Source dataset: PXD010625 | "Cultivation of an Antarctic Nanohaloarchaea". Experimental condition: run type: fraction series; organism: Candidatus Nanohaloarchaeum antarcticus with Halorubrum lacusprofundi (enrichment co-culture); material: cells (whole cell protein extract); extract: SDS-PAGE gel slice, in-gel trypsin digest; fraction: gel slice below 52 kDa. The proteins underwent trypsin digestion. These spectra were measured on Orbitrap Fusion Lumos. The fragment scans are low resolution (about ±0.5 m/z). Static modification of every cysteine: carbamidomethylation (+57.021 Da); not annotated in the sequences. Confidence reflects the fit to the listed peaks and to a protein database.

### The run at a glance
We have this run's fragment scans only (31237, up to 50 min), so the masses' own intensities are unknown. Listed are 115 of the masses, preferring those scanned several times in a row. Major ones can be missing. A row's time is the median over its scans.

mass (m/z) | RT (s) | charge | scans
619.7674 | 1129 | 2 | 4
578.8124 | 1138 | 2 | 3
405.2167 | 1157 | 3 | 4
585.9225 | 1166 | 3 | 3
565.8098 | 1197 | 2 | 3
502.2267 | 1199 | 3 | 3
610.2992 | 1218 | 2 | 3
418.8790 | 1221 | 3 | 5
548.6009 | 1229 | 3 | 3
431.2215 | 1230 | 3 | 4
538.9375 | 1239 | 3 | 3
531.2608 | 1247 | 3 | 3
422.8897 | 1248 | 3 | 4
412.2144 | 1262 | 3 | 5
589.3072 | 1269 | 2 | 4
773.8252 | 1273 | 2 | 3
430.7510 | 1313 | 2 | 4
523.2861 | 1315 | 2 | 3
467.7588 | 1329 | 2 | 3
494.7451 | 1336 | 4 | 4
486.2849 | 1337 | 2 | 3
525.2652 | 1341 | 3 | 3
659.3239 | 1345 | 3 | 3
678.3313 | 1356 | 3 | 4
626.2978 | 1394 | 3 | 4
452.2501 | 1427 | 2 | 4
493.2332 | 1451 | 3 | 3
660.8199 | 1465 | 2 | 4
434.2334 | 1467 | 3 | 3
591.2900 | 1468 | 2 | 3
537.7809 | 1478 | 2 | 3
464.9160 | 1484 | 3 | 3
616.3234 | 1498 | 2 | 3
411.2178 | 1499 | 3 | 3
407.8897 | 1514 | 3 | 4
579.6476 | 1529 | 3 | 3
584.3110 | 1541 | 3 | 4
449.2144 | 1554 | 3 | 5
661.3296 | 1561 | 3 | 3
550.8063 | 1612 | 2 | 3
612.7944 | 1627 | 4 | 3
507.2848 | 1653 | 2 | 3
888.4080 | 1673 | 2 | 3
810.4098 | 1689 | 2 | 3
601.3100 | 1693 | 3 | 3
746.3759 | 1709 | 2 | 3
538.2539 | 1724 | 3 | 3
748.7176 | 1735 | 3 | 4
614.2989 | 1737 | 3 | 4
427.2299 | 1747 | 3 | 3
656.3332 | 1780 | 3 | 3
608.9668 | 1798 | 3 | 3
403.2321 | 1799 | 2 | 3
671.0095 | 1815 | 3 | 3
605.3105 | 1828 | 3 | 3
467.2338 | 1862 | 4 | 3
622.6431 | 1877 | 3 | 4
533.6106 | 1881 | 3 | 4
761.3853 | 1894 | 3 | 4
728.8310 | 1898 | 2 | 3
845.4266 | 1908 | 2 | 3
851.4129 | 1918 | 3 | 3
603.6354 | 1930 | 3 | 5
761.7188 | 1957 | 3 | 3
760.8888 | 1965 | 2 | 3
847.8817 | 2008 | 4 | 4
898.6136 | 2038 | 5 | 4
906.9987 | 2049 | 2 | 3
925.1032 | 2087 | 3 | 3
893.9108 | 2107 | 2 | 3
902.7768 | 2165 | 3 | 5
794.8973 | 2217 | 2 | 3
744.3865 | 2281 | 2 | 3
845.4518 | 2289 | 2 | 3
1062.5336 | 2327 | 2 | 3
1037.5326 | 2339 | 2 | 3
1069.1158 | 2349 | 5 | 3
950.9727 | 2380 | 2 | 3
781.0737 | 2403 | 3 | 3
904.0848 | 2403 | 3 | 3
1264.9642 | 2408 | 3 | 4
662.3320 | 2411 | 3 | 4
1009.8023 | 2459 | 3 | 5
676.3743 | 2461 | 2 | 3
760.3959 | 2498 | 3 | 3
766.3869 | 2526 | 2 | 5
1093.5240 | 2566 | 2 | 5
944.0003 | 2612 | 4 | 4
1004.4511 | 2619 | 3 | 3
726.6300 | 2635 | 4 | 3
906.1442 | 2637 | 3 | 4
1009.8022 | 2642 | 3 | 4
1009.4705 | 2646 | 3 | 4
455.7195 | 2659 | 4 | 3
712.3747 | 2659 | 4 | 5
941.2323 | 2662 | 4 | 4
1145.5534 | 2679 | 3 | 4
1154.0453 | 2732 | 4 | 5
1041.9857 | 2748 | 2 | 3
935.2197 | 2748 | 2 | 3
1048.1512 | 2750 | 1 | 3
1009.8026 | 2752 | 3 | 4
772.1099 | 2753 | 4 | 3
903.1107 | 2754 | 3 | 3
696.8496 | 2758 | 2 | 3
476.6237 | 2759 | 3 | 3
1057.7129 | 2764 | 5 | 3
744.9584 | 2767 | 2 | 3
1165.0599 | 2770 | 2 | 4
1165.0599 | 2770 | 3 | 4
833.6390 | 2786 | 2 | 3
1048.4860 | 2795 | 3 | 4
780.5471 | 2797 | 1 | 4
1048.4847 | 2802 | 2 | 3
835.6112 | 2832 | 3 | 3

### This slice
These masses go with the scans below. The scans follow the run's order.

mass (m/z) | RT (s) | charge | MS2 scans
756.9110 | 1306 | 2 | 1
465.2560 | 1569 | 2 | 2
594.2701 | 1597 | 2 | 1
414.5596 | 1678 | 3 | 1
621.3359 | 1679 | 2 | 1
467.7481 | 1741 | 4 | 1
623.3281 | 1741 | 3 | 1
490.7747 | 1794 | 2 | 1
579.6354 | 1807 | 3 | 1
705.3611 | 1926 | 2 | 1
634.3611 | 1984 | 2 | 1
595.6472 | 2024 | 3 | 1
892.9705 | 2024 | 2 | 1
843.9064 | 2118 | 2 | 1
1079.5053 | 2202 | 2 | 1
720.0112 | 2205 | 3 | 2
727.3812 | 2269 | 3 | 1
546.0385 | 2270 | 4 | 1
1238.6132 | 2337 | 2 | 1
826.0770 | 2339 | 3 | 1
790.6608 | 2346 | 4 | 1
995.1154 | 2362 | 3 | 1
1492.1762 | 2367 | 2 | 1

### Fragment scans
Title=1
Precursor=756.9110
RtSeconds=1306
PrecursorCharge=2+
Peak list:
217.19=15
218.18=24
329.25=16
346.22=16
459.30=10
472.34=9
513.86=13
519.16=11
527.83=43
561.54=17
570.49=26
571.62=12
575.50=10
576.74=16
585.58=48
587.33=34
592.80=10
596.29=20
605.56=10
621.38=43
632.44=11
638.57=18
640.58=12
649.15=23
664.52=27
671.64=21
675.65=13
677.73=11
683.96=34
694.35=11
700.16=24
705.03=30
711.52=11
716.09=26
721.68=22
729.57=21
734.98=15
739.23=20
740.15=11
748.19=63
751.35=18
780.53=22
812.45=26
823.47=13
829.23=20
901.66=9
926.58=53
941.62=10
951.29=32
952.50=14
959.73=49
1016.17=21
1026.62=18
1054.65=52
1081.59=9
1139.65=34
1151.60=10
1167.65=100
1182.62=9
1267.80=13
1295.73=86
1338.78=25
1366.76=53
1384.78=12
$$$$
Peptide call: LTESRPQNQLQAK, 98%
Labelled peaks:
- b_10+, 1167.65
- b_11+, 1295.73
- precursor-H2O++, 748.19
- y_8+, 926.58
- b_12+, 1366.76
- b_9+, 1054.65
- y_10++, 585.58
- b_9++, 527.83
- b_5+ or y_5+, 587.33
- b_12++, 683.96
- b_7+, 812.45
- a_12+, 1338.78
- y_2+, 218.18
- y_3+, 346.22
- y_3-NH3+, 329.25
- y_4+, 459.30

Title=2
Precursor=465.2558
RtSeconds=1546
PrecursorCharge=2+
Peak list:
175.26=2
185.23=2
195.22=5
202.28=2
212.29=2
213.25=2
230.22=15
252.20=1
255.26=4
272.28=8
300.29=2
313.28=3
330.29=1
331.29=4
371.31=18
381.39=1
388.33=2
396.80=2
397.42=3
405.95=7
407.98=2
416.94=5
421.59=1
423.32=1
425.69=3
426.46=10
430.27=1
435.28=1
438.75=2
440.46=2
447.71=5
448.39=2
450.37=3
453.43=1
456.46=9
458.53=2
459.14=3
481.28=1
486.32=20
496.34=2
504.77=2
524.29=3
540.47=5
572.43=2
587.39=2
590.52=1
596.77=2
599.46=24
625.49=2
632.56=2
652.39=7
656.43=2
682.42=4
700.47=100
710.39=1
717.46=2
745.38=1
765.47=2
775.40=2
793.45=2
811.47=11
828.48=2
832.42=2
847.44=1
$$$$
Peptide call: TQTLDVPR, 70%; alternatively TQTIDVPR, 30%
I/L variants: identical fragment masses.
Labelled peaks (top candidate):
- y_6+, 700.47
- y_5+, 599.46
- y_4+, 486.32
- y_3+, 371.31
- b_2+, 230.22
- y_7-NH3+, 811.47
- b_4-H2O+, 426.46
- precursor-H2O++, 456.46
- y_2+, 272.28
- y_6-H2O+, 682.42
- b_3+, 331.29
- y_2-NH3+, 255.26
- b_3-H2O+, 313.28
- b_2-H2O+, 212.29
- y_1+, 175.26

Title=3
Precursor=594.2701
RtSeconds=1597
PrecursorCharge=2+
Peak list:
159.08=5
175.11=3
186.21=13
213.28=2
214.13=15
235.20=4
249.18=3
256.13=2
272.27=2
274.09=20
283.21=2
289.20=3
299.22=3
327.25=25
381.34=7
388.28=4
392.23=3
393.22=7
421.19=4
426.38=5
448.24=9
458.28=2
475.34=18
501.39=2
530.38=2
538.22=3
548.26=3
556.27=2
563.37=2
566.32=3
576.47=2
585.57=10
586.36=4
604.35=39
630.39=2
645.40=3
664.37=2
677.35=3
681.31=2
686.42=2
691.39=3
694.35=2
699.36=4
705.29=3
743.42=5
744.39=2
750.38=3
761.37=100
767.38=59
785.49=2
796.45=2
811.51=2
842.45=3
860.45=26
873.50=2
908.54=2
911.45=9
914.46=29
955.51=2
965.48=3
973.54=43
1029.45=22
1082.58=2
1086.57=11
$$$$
Peptide call: TGDFYESVNR, 99%
Labelled peaks:
- y_6+, 767.38
- y_5+, 604.35
- y_7+, 914.46
- y_8+, 1029.45
- b_3+, 274.09
- y_4+, 475.34
- y_9+, 1086.57
- precursor-H2O++, 585.57
- a_4+, 393.22
- b_2+, 159.08
- y_3+, 388.28
- b_4+, 421.19
- y_2+, 289.20
- y_6-NH3+, 750.38
- y_1+, 175.11
- b_5-H2O+, 566.32
- a_5+, 556.27
- b_3-H2O+, 256.13

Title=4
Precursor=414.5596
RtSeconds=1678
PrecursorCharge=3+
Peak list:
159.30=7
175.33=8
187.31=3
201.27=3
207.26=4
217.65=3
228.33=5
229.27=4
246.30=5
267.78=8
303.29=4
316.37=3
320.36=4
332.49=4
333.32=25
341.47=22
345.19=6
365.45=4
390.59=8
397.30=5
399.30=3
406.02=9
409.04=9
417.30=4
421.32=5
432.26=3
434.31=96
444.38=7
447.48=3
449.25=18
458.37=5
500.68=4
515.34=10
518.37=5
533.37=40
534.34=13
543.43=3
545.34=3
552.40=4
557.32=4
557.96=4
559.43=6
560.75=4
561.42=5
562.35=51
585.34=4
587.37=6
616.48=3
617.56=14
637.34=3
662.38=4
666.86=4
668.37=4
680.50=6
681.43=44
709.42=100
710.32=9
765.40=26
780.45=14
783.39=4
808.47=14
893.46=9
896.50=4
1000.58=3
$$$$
Peptide call: YRELFVTSAR, 99%
Labelled peaks:
- b_5+, 709.42
- y_4+, 434.31
- b_4+, 562.35
- y_5+, 533.37
- y_3+, 333.32
- b_3+, 449.25
- a_6+, 780.45
- b_6+, 808.47
- y_5-H2O+, 515.34
- b_5+ M+1, 710.32
- y_6+, 680.50
- a_3+, 421.32
- y_2+, 246.30
- y_7++, 397.30
- y_4-NH3+, 417.30
- y_6-H2O+, 662.38
- b_2+, 320.36
- b_3-NH3+, 432.26
- y_4++, 217.65
- b_4-NH3+, 545.34

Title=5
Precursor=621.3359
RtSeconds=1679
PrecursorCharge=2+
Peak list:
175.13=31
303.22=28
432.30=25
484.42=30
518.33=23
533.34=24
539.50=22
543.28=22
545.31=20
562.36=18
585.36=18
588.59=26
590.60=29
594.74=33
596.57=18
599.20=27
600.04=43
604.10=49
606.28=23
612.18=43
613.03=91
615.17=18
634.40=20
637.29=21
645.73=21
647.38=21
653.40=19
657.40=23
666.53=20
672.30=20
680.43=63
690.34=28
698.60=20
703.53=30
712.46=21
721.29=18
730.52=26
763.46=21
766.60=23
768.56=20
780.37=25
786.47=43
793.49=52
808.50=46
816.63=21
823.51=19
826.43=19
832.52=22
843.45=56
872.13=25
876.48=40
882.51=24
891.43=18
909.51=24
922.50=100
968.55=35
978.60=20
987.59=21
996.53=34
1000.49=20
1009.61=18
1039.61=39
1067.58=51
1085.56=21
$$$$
The same neutral mass as scan 4, in a different charge state and at about the same time. Shared peaks include that scan's b_4+, b_6+, y_5+ and y_6+.
Peptide call: YRELFVTSAR, 99%
Labelled peaks:
- y_8+, 922.50
- y_6+, 680.43
- y_7+, 793.49
- b_9+, 1067.58
- b_6+, 808.50
- precursor-H2O++, 612.18
- b_8+, 996.53
- y_1+, 175.13
- b_2-NH3+, 303.22
- b_3-NH3+, 432.30
- y_5+, 533.34
- b_7+, 909.51
- b_4-NH3+, 545.31
- b_8-H2O+, 978.60
- b_7-H2O+, 891.43
- b_4+, 562.36

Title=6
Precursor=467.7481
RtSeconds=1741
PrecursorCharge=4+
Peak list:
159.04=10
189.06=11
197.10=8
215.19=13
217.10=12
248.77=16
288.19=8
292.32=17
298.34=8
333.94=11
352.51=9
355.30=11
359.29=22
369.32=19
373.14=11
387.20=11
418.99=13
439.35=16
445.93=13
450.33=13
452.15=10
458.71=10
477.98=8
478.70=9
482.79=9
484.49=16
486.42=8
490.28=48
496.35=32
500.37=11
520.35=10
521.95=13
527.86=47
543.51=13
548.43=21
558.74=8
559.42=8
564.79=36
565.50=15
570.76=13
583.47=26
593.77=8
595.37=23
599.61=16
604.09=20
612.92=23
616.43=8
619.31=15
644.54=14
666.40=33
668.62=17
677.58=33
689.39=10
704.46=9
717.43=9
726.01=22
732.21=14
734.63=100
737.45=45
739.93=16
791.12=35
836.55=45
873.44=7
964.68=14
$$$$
Peptide call: ASEINEEMKVAAVHAIR, 99%
Labelled peaks:
- y_13++, 734.63
- y_13+++, 490.28
- y_14+++ or b_15+++, 527.86
- y_7+, 737.45
- y_8+, 836.55
- y_14++ or b_15++, 791.12
- y_12++, 677.58
- y_6+, 666.40
- y_4+, 496.35
- y_5+, 595.37
- y_11++, 612.92
- y_3+, 359.29
- y_10++, 548.43
- y_7++, 369.32
- y_4++, 248.77
- y_9+, 964.68
- y_8++, 418.99
- y_6++, 333.94
- b_2+, 159.04
- y_9++, 482.79
- y_5++, 298.34
- y_2+, 288.19
- a_6+, 616.43

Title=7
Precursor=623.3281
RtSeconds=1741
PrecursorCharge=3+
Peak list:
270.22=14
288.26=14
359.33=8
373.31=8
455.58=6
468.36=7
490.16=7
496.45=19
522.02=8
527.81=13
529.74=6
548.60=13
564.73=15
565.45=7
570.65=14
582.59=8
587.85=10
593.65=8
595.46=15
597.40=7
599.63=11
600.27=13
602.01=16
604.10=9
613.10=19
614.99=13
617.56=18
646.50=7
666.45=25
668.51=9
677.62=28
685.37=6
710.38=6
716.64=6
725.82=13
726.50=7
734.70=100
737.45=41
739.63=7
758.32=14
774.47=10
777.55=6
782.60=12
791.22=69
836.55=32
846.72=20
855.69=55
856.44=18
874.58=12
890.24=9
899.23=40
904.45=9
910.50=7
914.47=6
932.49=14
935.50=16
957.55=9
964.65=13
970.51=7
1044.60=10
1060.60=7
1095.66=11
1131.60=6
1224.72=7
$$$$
The same neutral mass as scan 6, at another charge and at about the same time. Shared peaks include scan 6's y_7+, y_8+, y_9+, y_10++, y_11++, y_12++, y_13++ and y_13+++.
Peptide call: ASEINEEMKVAAVHAIR, 99%
Labelled peaks:
- y_13++, 734.70
- y_14++ or b_15++, 791.22
- y_15++, 855.69
- y_7+, 737.45
- y_16++, 899.23
- y_8+, 836.55
- y_12++, 677.62
- y_6+, 666.45
- y_4+, 496.45
- y_11++, 613.10
- precursor-H2O+++, 617.56
- b_11++, 602.01
- y_5+, 595.46
- y_2+, 288.26
- y_2-H2O+ or b_3-H2O+, 270.22
- y_10++, 548.60
- y_9+, 964.65
- y_14+++ or b_15+++, 527.81
- y_10+, 1095.66
- b_8+, 904.45
- y_12-H2O++, 668.51
- a_4+, 373.31
- y_3+, 359.33
- y_13+++, 490.16
- y_11+, 1224.72
- b_10+, 1131.60

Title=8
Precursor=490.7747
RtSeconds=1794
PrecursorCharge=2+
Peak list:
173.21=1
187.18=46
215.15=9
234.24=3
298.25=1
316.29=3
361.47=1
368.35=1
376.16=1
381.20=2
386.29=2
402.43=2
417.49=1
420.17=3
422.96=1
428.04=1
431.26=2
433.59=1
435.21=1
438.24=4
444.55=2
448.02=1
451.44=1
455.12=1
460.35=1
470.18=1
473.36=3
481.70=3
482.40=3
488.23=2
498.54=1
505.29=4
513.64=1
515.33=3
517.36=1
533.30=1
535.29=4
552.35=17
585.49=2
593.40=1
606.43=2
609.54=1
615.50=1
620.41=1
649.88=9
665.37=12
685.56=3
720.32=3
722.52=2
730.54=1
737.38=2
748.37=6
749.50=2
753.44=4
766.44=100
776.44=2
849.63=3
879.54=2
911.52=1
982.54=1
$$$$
Peptide call: TITINGFSK, 99%
Labelled peaks:
- y_7+, 766.44
- a_2+, 187.18
- y_5+, 552.35
- y_6+, 665.37
- b_2+, 215.15
- y_7-H2O+, 748.37
- y_4+, 438.24
- y_5-NH3+, 535.29
- y_4-H2O+, 420.17
- a_5+, 515.33
- b_3+, 316.29
- y_2+, 234.24
- precursor-H2O++, 481.70
- y_3+, 381.20
- y_8-H2O++, 431.26

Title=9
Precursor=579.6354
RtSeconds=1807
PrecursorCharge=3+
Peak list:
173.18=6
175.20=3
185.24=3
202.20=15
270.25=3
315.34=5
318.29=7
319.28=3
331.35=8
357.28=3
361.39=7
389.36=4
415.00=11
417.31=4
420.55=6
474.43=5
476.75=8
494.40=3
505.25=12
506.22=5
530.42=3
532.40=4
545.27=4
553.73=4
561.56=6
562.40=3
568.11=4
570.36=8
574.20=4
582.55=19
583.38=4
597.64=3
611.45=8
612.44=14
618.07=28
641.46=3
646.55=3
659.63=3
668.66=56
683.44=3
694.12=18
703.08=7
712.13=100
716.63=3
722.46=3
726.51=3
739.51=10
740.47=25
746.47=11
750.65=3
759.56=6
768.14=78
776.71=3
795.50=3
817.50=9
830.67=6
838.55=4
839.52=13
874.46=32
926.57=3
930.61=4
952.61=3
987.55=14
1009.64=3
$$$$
Peptide call: SNLSTAGYDAVLVDRR, 99%
Labelled peaks:
- y_13++, 712.13
- y_14++, 768.14
- y_12++, 668.66
- y_11++, 618.07
- y_6-NH3+, 740.47
- y_10++, 582.55
- b_2+, 202.20
- y_7++, 415.00
- y_6-H2O+, 739.51
- y_2+, 331.35
- b_6+, 574.20
- y_1+, 175.20

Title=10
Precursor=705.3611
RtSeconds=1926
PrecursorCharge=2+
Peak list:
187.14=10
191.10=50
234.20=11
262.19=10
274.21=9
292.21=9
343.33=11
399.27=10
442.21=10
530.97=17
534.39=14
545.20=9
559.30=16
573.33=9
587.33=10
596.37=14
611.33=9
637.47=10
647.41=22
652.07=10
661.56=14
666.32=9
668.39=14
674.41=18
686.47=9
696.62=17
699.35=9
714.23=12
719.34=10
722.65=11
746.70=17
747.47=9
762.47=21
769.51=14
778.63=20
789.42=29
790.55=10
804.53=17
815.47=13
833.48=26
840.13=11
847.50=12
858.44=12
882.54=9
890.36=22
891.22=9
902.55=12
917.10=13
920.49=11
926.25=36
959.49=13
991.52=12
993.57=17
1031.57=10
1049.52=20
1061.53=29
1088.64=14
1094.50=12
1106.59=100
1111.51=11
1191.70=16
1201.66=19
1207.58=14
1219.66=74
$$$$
Peptide call: YKELLDASEGLTA, 99%
Labelled peaks:
- b_10+, 1106.59
- b_11+, 1219.66
- y_2+, 191.10
- b_7+, 833.48
- b_5+, 647.41
- b_6+, 762.47
- b_9+, 1049.52
- b_11-H2O+, 1201.66
- precursor-H2O++, 696.62
- a_11+, 1191.70
- y_6-H2O+, 559.30
- b_4+, 534.39
- b_10-H2O+, 1088.64
- b_7-H2O+, 815.47
- y_9-H2O+, 858.44
- b_8-H2O+, 902.55
- b_8+, 920.49
- b_9-H2O+, 1031.57
- b_2+, 292.21
- b_2-H2O+, 274.21

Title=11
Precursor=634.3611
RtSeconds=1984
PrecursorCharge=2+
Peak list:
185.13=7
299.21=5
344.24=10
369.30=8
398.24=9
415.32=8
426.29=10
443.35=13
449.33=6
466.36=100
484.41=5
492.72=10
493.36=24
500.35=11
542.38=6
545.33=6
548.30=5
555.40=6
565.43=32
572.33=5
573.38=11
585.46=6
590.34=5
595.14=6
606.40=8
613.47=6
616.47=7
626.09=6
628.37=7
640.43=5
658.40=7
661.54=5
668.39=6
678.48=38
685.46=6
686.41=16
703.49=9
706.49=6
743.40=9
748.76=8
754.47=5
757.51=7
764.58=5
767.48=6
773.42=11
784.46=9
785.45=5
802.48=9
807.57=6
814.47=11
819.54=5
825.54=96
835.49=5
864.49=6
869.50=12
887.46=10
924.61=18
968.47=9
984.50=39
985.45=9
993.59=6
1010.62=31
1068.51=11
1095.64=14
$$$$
Peptide call: ATGNVFLVPPPR, 99%
Labelled peaks:
- y_4+, 466.36
- y_7+, 825.54
- y_6+, 678.48
- y_5+, 565.43
- y_8+, 924.61
- b_7-NH3+, 686.41
- y_10+, 1095.64
- b_5+, 443.35
- b_6-NH3+, 573.38
- b_5-NH3+, 426.29
- b_4+, 344.24
- b_8+, 802.48
- b_8-H2O+, 784.46
- b_7+, 703.49
- y_3+, 369.30
- a_5+, 415.32
- y_4-NH3+, 449.33
- b_7-H2O+, 685.46
- y_7-H2O+, 807.57
- y_6-NH3+, 661.54
- b_6+, 590.34
- b_6-H2O+, 572.33

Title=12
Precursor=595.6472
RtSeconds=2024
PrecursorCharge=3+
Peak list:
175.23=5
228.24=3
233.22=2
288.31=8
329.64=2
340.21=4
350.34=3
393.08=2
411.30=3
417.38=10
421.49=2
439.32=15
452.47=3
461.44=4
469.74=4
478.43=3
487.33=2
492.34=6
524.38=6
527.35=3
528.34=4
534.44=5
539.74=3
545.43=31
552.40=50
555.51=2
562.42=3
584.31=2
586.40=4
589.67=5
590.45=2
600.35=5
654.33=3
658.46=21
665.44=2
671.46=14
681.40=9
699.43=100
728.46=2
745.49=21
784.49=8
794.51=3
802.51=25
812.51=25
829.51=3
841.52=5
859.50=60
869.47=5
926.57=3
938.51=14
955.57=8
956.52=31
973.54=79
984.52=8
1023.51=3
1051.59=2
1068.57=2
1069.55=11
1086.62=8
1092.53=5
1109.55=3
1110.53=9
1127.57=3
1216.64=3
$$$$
Peptide call: HSDVLFINGGSLQEIR, 99%
Labelled peaks:
- b_6+, 699.43
- y_9+, 973.54
- y_8+, 859.50
- b_5+, 552.40
- y_4+, 545.43
- y_9-NH3+, 956.52
- b_7+, 812.51
- y_7+, 802.51
- y_6+, 745.49
- y_5+, 658.46
- b_4+, 439.32
- a_6+, 671.46
- y_10-NH3+, 1069.55
- y_3+, 417.38
- b_11-NH3+, 1110.53
- b_6-H2O+, 681.40
- y_2+, 288.31
- y_10+, 1086.62
- a_5+, 524.38
- b_9++, 492.34
- y_8-H2O+, 841.52
- y_1+, 175.23
- y_4-NH3+, 528.34
- b_3+, 340.21
- a_4+, 411.30
- b_8+, 926.57
- b_6++, 350.34
- y_4-H2O+, 527.35
- b_7-H2O+, 794.51
- b_11+, 1127.57
- y_9++, 487.33
- y_6-NH3+, 728.46

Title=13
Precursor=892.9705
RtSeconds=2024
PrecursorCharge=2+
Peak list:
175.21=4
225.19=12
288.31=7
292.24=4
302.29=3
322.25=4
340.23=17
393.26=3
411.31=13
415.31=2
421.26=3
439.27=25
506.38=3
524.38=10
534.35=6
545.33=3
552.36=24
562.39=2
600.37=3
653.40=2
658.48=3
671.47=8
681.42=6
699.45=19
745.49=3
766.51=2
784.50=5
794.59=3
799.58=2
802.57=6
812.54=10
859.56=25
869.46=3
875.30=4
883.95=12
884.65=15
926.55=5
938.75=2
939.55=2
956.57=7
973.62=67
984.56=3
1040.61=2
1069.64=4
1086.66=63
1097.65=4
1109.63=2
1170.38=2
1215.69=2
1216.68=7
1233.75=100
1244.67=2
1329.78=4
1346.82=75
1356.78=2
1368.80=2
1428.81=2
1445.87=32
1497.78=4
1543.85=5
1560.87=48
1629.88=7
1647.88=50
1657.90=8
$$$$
The same neutral mass as scan 12, at another charge and at about the same time. Shared peaks include that scan's y_2+, y_4+, y_5+, y_6+, y_7+, y_8+, y_9+ and y_10+.
Peptide call: HSDVLFINGGSLQEIR, 99%
Labelled peaks:
- y_11+, 1233.75
- y_12+, 1346.82
- y_9+, 973.62
- y_10+, 1086.66
- y_15+, 1647.88
- y_14+, 1560.87
- y_13+, 1445.87
- y_8+, 859.56
- b_4+, 439.27
- b_5+, 552.36
- b_6+, 699.45
- b_3+, 340.23
- a_4+, 411.31
- precursor-H2O++, 883.95
- b_2+, 225.19
- a_5+, 524.38
- b_7+, 812.54
- a_6+, 671.47
- y_2+, 288.31
- y_15-H2O+, 1629.88
- y_11-NH3+, 1216.68
- y_9-NH3+, 956.57
- y_7+, 802.57
- b_5-H2O+, 534.35
- b_6-H2O+, 681.42
- y_14-NH3+, 1543.85
- b_8+, 926.55
- y_12-NH3+, 1329.78
- b_3-H2O+, 322.25
- y_10-NH3+, 1069.64
- y_1+, 175.21
- b_14+, 1497.78
- y_6+, 745.49
- b_4-H2O+, 421.26
- y_4+, 545.33
- b_7-H2O+, 794.59
- y_5+, 658.48
- y_11-H2O+, 1215.69
- y_13-NH3+, 1428.81
- b_13+, 1368.80
- b_10+, 1040.61
- b_11-H2O+, 1109.63

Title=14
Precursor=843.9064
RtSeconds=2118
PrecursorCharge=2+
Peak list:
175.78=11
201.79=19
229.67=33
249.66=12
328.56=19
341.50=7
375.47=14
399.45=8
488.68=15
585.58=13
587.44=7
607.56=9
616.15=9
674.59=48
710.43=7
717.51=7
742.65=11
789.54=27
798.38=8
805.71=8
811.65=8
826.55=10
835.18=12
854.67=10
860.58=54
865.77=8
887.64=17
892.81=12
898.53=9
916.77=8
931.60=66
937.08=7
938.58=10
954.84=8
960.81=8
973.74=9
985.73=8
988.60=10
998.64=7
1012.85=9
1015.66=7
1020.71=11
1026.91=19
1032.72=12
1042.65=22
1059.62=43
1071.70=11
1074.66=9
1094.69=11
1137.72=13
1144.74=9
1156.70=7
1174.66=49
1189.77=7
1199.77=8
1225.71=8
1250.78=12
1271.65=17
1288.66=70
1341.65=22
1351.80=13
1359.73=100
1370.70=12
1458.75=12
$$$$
Peptide call: DLVANDQAADWLAER, 99%
Labelled peaks:
- y_12+, 1359.73
- y_11+, 1288.66
- y_8+, 931.60
- y_7+, 860.58
- y_10+, 1174.66
- y_5+, 674.59
- y_9+, 1059.62
- y_6+, 789.54
- y_9-NH3+, 1042.65
- y_12-H2O+, 1341.65
- b_3+, 328.56
- y_11-NH3+, 1271.65
- y_3+, 375.47
- y_13+, 1458.75
- precursor-H2O++, 835.18
- b_9+, 898.53
- b_4+, 399.45
- b_11+, 1199.77
- a_10+, 985.73
- y_10-H2O+, 1156.70

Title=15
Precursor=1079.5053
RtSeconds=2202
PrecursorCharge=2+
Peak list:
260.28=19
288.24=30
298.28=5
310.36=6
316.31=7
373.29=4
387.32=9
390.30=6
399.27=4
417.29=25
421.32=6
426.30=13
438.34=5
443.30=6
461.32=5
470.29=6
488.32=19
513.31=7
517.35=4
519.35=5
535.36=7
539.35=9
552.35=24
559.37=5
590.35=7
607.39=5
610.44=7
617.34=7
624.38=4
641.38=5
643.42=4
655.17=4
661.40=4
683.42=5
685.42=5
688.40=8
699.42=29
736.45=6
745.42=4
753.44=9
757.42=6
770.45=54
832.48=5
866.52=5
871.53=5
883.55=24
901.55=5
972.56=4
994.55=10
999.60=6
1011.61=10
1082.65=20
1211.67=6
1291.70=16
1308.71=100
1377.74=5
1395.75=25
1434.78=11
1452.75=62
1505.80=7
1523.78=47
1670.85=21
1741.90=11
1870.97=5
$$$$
Peptide call: TWEAFAGSPEAQIAFNQYK, 90%
Labelled peaks:
- y_11+, 1308.71
- y_13+, 1452.75
- y_6+, 770.45
- y_14+, 1523.78
- b_2+, 288.24
- y_5+, 699.42
- b_3+, 417.29
- y_12+, 1395.75
- y_4+, 552.35
- y_7+, 883.55
- y_15+, 1670.85
- y_9+, 1082.65
- b_4+, 488.32
- a_2+, 260.28
- y_11-NH3+, 1291.70
- y_16+, 1741.90
- y_13-H2O+, 1434.78
- y_8+, 1011.61
- y_8-NH3+, 994.55
- y_6-NH3+, 753.44
- b_6-H2O+, 688.40
- y_4-NH3+, 535.36
- y_14-H2O+, 1505.80
- b_5-H2O+, 617.34
- b_4-H2O+, 470.29
- y_2+, 310.36
- y_3-NH3+, 421.32
- y_10+, 1211.67
- y_17+, 1870.97
- a_5+, 607.39
- y_12-H2O+, 1377.74
- y_3+, 438.34
- y_16++, 871.53
- b_8-H2O+, 832.48
- y_7-NH3+, 866.52
- b_7-H2O+, 745.42
- b_3-H2O+, 399.27

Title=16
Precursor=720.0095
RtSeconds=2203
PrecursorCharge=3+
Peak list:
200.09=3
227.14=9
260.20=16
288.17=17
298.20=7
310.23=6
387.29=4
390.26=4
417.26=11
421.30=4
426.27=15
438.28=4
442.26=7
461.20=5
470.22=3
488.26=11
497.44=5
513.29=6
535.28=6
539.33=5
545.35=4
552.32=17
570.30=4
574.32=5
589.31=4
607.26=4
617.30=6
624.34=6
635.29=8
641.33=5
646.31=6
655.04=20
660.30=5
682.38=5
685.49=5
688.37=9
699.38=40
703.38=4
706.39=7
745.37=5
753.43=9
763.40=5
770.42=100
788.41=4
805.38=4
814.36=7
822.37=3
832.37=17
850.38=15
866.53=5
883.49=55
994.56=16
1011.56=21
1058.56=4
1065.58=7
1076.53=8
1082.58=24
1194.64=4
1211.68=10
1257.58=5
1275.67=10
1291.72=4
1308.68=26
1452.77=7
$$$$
The same neutral mass as scan 15, in a different charge state and at about the same time. Shared peaks include scan 15's y_5+, y_6+, y_7+, y_8+, y_9+, y_10+, y_11+ and y_13+.
Peptide call: TWEAFAGSPEAQIAFNQYK, 99%
Labelled peaks:
- y_6+, 770.42
- y_7+, 883.49
- y_5+, 699.38
- y_11+, 1308.68
- y_9+, 1082.58
- y_8+, 1011.56
- y_11++, 655.04
- b_2+, 288.17
- y_4+, 552.32
- b_8-H2O+, 832.37
- y_8-NH3+, 994.56
- a_2+, 260.20
- b_8+, 850.38
- b_3+, 417.26
- b_4+, 488.26
- y_10+, 1211.68
- b_12+, 1275.67
- y_6-NH3+ or y_14-H2O++, 753.43
- b_6-H2O+, 688.37
- b_10+, 1076.53
- b_5+, 635.29
- y_9-NH3+, 1065.58
- y_13+, 1452.77
- y_7++, 442.26
- b_6+, 706.39
- b_5-H2O+, 617.30
- y_4-NH3+, 535.28
- y_2+, 310.23
- b_7+, 763.40
- b_12-H2O+, 1257.58
- b_7-H2O+, 745.37
- y_5-NH3+, 682.38
- y_7-NH3+, 866.53
- b_11++, 574.32
- y_10-NH3+, 1194.64
- y_3+, 438.28
- b_10-H2O+, 1058.56
- y_3-NH3+, 421.30
- a_8+, 822.37
- b_4-H2O+, 470.22

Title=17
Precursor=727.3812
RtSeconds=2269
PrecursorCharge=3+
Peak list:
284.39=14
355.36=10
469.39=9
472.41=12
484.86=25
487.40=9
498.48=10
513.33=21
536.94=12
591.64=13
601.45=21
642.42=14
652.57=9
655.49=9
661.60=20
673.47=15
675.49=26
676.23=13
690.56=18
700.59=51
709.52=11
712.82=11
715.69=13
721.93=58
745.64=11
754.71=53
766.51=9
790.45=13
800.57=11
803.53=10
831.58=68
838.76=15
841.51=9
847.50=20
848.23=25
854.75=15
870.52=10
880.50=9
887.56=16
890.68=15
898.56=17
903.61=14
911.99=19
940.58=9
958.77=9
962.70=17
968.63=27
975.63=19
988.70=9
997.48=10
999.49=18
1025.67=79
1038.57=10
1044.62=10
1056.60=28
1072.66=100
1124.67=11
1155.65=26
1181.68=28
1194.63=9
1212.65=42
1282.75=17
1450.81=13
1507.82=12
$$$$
Peptide call: KGATEWGPATGVGHMVEAILR, 99%
Labelled peaks:
- y_9+, 1025.67
- y_7+, 831.58
- y_15++, 754.71
- y_6+, 700.59
- b_13+, 1212.65
- b_11+, 1056.60
- y_11+, 1181.68
- y_8+, 968.63
- b_12+, 1155.65
- b_14++, 675.49
- y_8++, 484.86
- y_9++, 513.33
- y_5+, 601.45
- y_16++, 847.50
- y_17++, 911.99
- b_10+, 999.49
- y_12+, 1282.75
- b_9+, 898.56
- y_18++, 962.70
- b_18++, 890.68
- b_6+, 673.47
- y_14+, 1450.81
- y_11++, 591.64
- b_16++, 790.45
- y_15+, 1507.82
- y_4+, 472.41
- y_15-H2O++, 745.64
- y_10+, 1124.67
- a_9+, 870.52
- b_11-H2O+, 1038.57
- b_5+, 487.40
- b_6-H2O+, 655.49
- b_9-H2O+, 880.50
- b_13-H2O+, 1194.63
- b_5-H2O+, 469.39

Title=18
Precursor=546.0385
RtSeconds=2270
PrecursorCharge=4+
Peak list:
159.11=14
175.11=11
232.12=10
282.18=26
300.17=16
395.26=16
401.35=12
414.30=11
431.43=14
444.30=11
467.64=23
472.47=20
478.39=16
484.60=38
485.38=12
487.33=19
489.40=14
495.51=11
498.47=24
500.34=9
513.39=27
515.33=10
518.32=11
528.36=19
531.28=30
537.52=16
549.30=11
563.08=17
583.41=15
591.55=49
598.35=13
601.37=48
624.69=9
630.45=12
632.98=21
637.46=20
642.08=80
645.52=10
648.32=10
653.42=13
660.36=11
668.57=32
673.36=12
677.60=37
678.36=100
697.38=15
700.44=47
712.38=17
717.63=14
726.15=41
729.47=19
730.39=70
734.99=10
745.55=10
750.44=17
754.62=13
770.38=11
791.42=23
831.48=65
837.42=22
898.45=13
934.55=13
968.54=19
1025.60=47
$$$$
Peptide call: KGATEWGPATGVGHMVEAILR via the M+1 peak, 99%
Labelled peaks:
- y_12++, 642.08
- b_7+, 730.39
- y_7+, 831.48
- y_11++, 591.55
- y_5+, 601.37
- y_6+, 700.44
- y_9+, 1025.60
- y_14++, 726.15
- y_14+++, 484.60
- y_13++, 677.60
- y_13-H2O++, 668.57
- y_9++, 513.39
- y_4+, 472.47
- b_5+, 487.33
- y_8+, 968.54
- b_7-H2O+, 712.38
- y_10++, 563.08
- y_5-H2O+, 583.41
- immonium W, 159.11
- y_15++, 754.62
- b_9+, 898.45
- y_3+, 401.35
- b_6+, 673.36
- b_8++, 414.30
- y_1+, 175.11
- b_10++, 500.34

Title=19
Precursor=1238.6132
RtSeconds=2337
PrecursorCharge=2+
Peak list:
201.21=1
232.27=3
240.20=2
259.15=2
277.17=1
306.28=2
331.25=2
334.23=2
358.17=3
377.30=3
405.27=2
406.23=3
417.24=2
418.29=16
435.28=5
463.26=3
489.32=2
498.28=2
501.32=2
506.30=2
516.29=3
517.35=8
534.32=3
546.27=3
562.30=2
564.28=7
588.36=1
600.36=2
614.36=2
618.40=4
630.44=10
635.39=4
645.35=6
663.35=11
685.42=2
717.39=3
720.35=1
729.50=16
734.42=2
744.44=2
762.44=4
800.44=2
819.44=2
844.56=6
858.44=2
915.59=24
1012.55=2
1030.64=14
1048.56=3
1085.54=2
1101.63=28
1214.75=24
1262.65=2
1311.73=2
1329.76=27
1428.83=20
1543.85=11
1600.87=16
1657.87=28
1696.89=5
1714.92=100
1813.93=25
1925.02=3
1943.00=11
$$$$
Peptide call: VTGFEEVGGGDVDIADADVLVSVGR, 99%
Labelled peaks:
- y_18+, 1714.92
- y_17+, 1657.87
- y_11+, 1101.63
- y_13+, 1329.76
- y_19+, 1813.93
- y_12+, 1214.75
- y_9+, 915.59
- y_14+, 1428.83
- y_7+, 729.50
- y_16+, 1600.87
- y_4+, 418.29
- y_10+, 1030.64
- y_20+, 1943.00
- y_15+, 1543.85
- b_6+, 663.35
- y_6+, 630.44
- y_5+, 517.35
- b_6-H2O+, 645.35
- y_8+, 844.56
- y_18-H2O+, 1696.89
- a_6+, 635.39
- b_7+, 762.44
- b_5-H2O+, 516.29
- y_20-H2O+, 1925.02
- b_5+, 534.32
- a_4+, 377.30
- b_11+, 1048.56
- y_2+, 232.27
- b_7-H2O+, 744.44
- y_3+, 331.25
- a_7+, 734.42
- y_13-H2O+, 1311.73
- b_4+, 405.27
- a_5+, 506.30
- b_13+, 1262.65
- b_3-H2O+, 240.20
- b_8+, 819.44
- y_10-H2O+, 1012.55
- b_9-H2O+, 858.44
- b_2+, 201.21

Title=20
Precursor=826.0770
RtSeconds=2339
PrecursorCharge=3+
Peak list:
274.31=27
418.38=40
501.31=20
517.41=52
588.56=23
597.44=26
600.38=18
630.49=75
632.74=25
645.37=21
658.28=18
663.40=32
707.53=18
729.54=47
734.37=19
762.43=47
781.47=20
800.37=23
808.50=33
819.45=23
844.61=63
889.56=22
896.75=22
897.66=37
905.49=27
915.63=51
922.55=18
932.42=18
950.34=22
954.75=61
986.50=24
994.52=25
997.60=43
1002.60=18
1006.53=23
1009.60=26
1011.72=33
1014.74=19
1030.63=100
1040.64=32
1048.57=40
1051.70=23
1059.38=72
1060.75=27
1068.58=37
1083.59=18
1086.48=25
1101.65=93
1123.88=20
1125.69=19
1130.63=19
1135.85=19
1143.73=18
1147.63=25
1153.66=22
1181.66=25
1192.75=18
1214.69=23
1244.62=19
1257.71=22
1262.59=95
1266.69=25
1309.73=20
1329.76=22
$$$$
The same neutral mass as scan 19, in a different charge state and at about the same time. Shared peaks include that scan's y_6+, y_7+, y_8+, y_9+, y_10+, y_11+, y_12+ and y_13+.
Peptide call: VTGFEEVGGGDVDIADADVLVSVGR, 99%
Labelled peaks:
- y_10+, 1030.63
- b_13+, 1262.59
- y_11+, 1101.65
- y_6+, 630.49
- y_8+, 844.61
- y_5+, 517.41
- y_9+, 915.63
- y_7+, 729.54
- b_7+, 762.43
- b_11+, 1048.57
- y_4+, 418.38
- b_6+, 663.40
- a_10+, 905.49
- b_12+, 1147.63
- b_8+, 819.45
- y_12+, 1214.69
- y_13+, 1329.76
- b_6-H2O+, 645.37
- b_16++, 781.47
- b_13-H2O+, 1244.62

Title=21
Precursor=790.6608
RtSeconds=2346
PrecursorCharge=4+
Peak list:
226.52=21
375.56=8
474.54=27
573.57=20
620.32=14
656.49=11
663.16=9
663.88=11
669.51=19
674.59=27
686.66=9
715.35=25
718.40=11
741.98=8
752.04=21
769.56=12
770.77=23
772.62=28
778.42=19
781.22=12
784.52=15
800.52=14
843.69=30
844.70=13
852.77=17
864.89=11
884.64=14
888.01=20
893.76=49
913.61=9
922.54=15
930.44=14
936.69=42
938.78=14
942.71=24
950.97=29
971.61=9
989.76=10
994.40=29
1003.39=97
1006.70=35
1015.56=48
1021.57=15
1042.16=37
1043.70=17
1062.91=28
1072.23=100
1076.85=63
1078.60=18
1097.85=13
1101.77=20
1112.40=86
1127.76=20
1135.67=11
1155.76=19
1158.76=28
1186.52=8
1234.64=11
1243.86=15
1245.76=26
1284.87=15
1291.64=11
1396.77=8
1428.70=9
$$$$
Peptide call: unassigned

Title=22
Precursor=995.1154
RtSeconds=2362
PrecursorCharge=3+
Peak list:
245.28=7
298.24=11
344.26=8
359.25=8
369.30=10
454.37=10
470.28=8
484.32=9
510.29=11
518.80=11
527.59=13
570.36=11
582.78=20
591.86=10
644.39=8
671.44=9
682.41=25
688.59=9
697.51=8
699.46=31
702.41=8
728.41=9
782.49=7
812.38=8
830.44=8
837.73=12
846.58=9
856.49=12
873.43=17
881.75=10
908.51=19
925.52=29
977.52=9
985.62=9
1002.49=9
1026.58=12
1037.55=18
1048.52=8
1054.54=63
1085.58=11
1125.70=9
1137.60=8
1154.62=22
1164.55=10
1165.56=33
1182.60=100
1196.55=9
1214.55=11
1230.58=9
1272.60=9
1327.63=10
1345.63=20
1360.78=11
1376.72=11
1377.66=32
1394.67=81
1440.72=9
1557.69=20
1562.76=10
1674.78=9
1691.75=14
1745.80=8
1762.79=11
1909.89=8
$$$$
Peptide call: QAVRDEPEEQPDPAEAFQNDELDDLL, 90%
Labelled peaks:
- b_10+, 1182.60
- b_12+, 1394.67
- b_9+, 1054.54
- b_10-NH3+, 1165.56
- b_12-NH3+, 1377.66
- b_6+, 699.46
- b_8+, 925.52
- b_6-NH3+, 682.41
- a_10+, 1154.62
- b_8-NH3+, 908.51
- b_9-NH3+, 1037.55
- b_15+, 1691.75
- a_9+, 1026.58
- b_12-H2O+, 1376.72
- b_5+, 570.36
- b_16+, 1762.79
- b_16++, 881.75
- b_14+, 1562.76
- b_10++, 591.86
- b_10-H2O+, 1164.55
- b_15++, 846.58
- b_15-NH3+, 1674.78
- a_6+, 671.44
- b_17+, 1909.89
- b_16-NH3+, 1745.80
- y_12-H2O++, 702.41
- y_2+, 245.28

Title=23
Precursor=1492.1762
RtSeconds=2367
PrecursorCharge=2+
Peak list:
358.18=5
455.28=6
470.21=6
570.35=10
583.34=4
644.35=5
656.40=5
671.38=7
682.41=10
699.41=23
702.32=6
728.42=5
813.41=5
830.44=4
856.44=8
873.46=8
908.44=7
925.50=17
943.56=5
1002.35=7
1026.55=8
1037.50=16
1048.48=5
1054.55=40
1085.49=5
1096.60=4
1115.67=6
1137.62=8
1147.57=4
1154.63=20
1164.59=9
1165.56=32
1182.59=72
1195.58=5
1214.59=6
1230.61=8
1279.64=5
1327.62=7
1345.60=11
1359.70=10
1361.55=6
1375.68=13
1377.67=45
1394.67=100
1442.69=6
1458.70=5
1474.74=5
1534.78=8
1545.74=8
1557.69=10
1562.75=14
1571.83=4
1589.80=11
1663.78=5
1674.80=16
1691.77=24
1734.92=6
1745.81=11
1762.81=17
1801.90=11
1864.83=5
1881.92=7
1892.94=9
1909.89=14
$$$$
The same neutral mass as scan 22, at another charge and at about the same time. Recurring here: scan 22's b_8+, b_9+, b_10+, b_12+, b_14+, b_15+, b_16+ and b_17+.
Peptide call: QAVRDEPEEQPDPAEAFQNDELDDLL, 90%
Labelled peaks:
- b_12+, 1394.67
- b_10+, 1182.59
- b_12-NH3+, 1377.67
- b_9+, 1054.55
- b_10-NH3+, 1165.56
- b_15+, 1691.77
- b_6+, 699.41
- a_10+, 1154.63
- b_16+, 1762.81
- b_8+, 925.50
- b_15-NH3+, 1674.80
- b_9-NH3+, 1037.50
- b_14+, 1562.75
- b_17+, 1909.89
- y_14+, 1589.80
- y_16+, 1801.90
- b_16-NH3+, 1745.81
- b_5+, 570.35
- b_6-NH3+, 682.41
- b_17-NH3+, 1892.94
- b_10-H2O+, 1164.59
- a_14+, 1534.78
- b_14-NH3+, 1545.74
- a_9+, 1026.55
- a_6+, 671.38
- a_17+, 1881.92
- b_8-NH3+, 908.44
- a_16+, 1734.92
- b_4+, 455.28
- b_11+, 1279.64
- a_15+, 1663.78
- y_14-H2O+, 1571.83

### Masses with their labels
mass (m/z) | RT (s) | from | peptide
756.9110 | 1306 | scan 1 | LTESRPQNQLQAK
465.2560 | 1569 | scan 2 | TQTLDVPR (I or L uncertain)
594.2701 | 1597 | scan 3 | TGDFYESVNR
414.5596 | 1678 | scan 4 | YRELFVTSAR
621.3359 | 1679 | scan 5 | YRELFVTSAR
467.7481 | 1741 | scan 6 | ASEINEEMKVAAVHAIR
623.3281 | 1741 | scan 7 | ASEINEEMKVAAVHAIR
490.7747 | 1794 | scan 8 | TITINGFSK
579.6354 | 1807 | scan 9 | SNLSTAGYDAVLVDRR
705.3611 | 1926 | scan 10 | YKELLDASEGLTA
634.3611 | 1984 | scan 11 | ATGNVFLVPPPR
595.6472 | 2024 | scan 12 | HSDVLFINGGSLQEIR
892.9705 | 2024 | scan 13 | HSDVLFINGGSLQEIR
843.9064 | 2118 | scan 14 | DLVANDQAADWLAER
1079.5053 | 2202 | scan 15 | TWEAFAGSPEAQIAFNQYK
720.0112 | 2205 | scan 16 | TWEAFAGSPEAQIAFNQYK
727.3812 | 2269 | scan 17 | KGATEWGPATGVGHMVEAILR
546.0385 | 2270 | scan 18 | KGATEWGPATGVGHMVEAILR via the M+1 peak
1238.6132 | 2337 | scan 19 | VTGFEEVGGGDVDIADADVLVSVGR
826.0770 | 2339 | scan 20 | VTGFEEVGGGDVDIADADVLVSVGR
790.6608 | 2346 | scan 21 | unknown
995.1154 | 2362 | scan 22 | QAVRDEPEEQPDPAEAFQNDELDDLL
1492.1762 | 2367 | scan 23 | QAVRDEPEEQPDPAEAFQNDELDDLL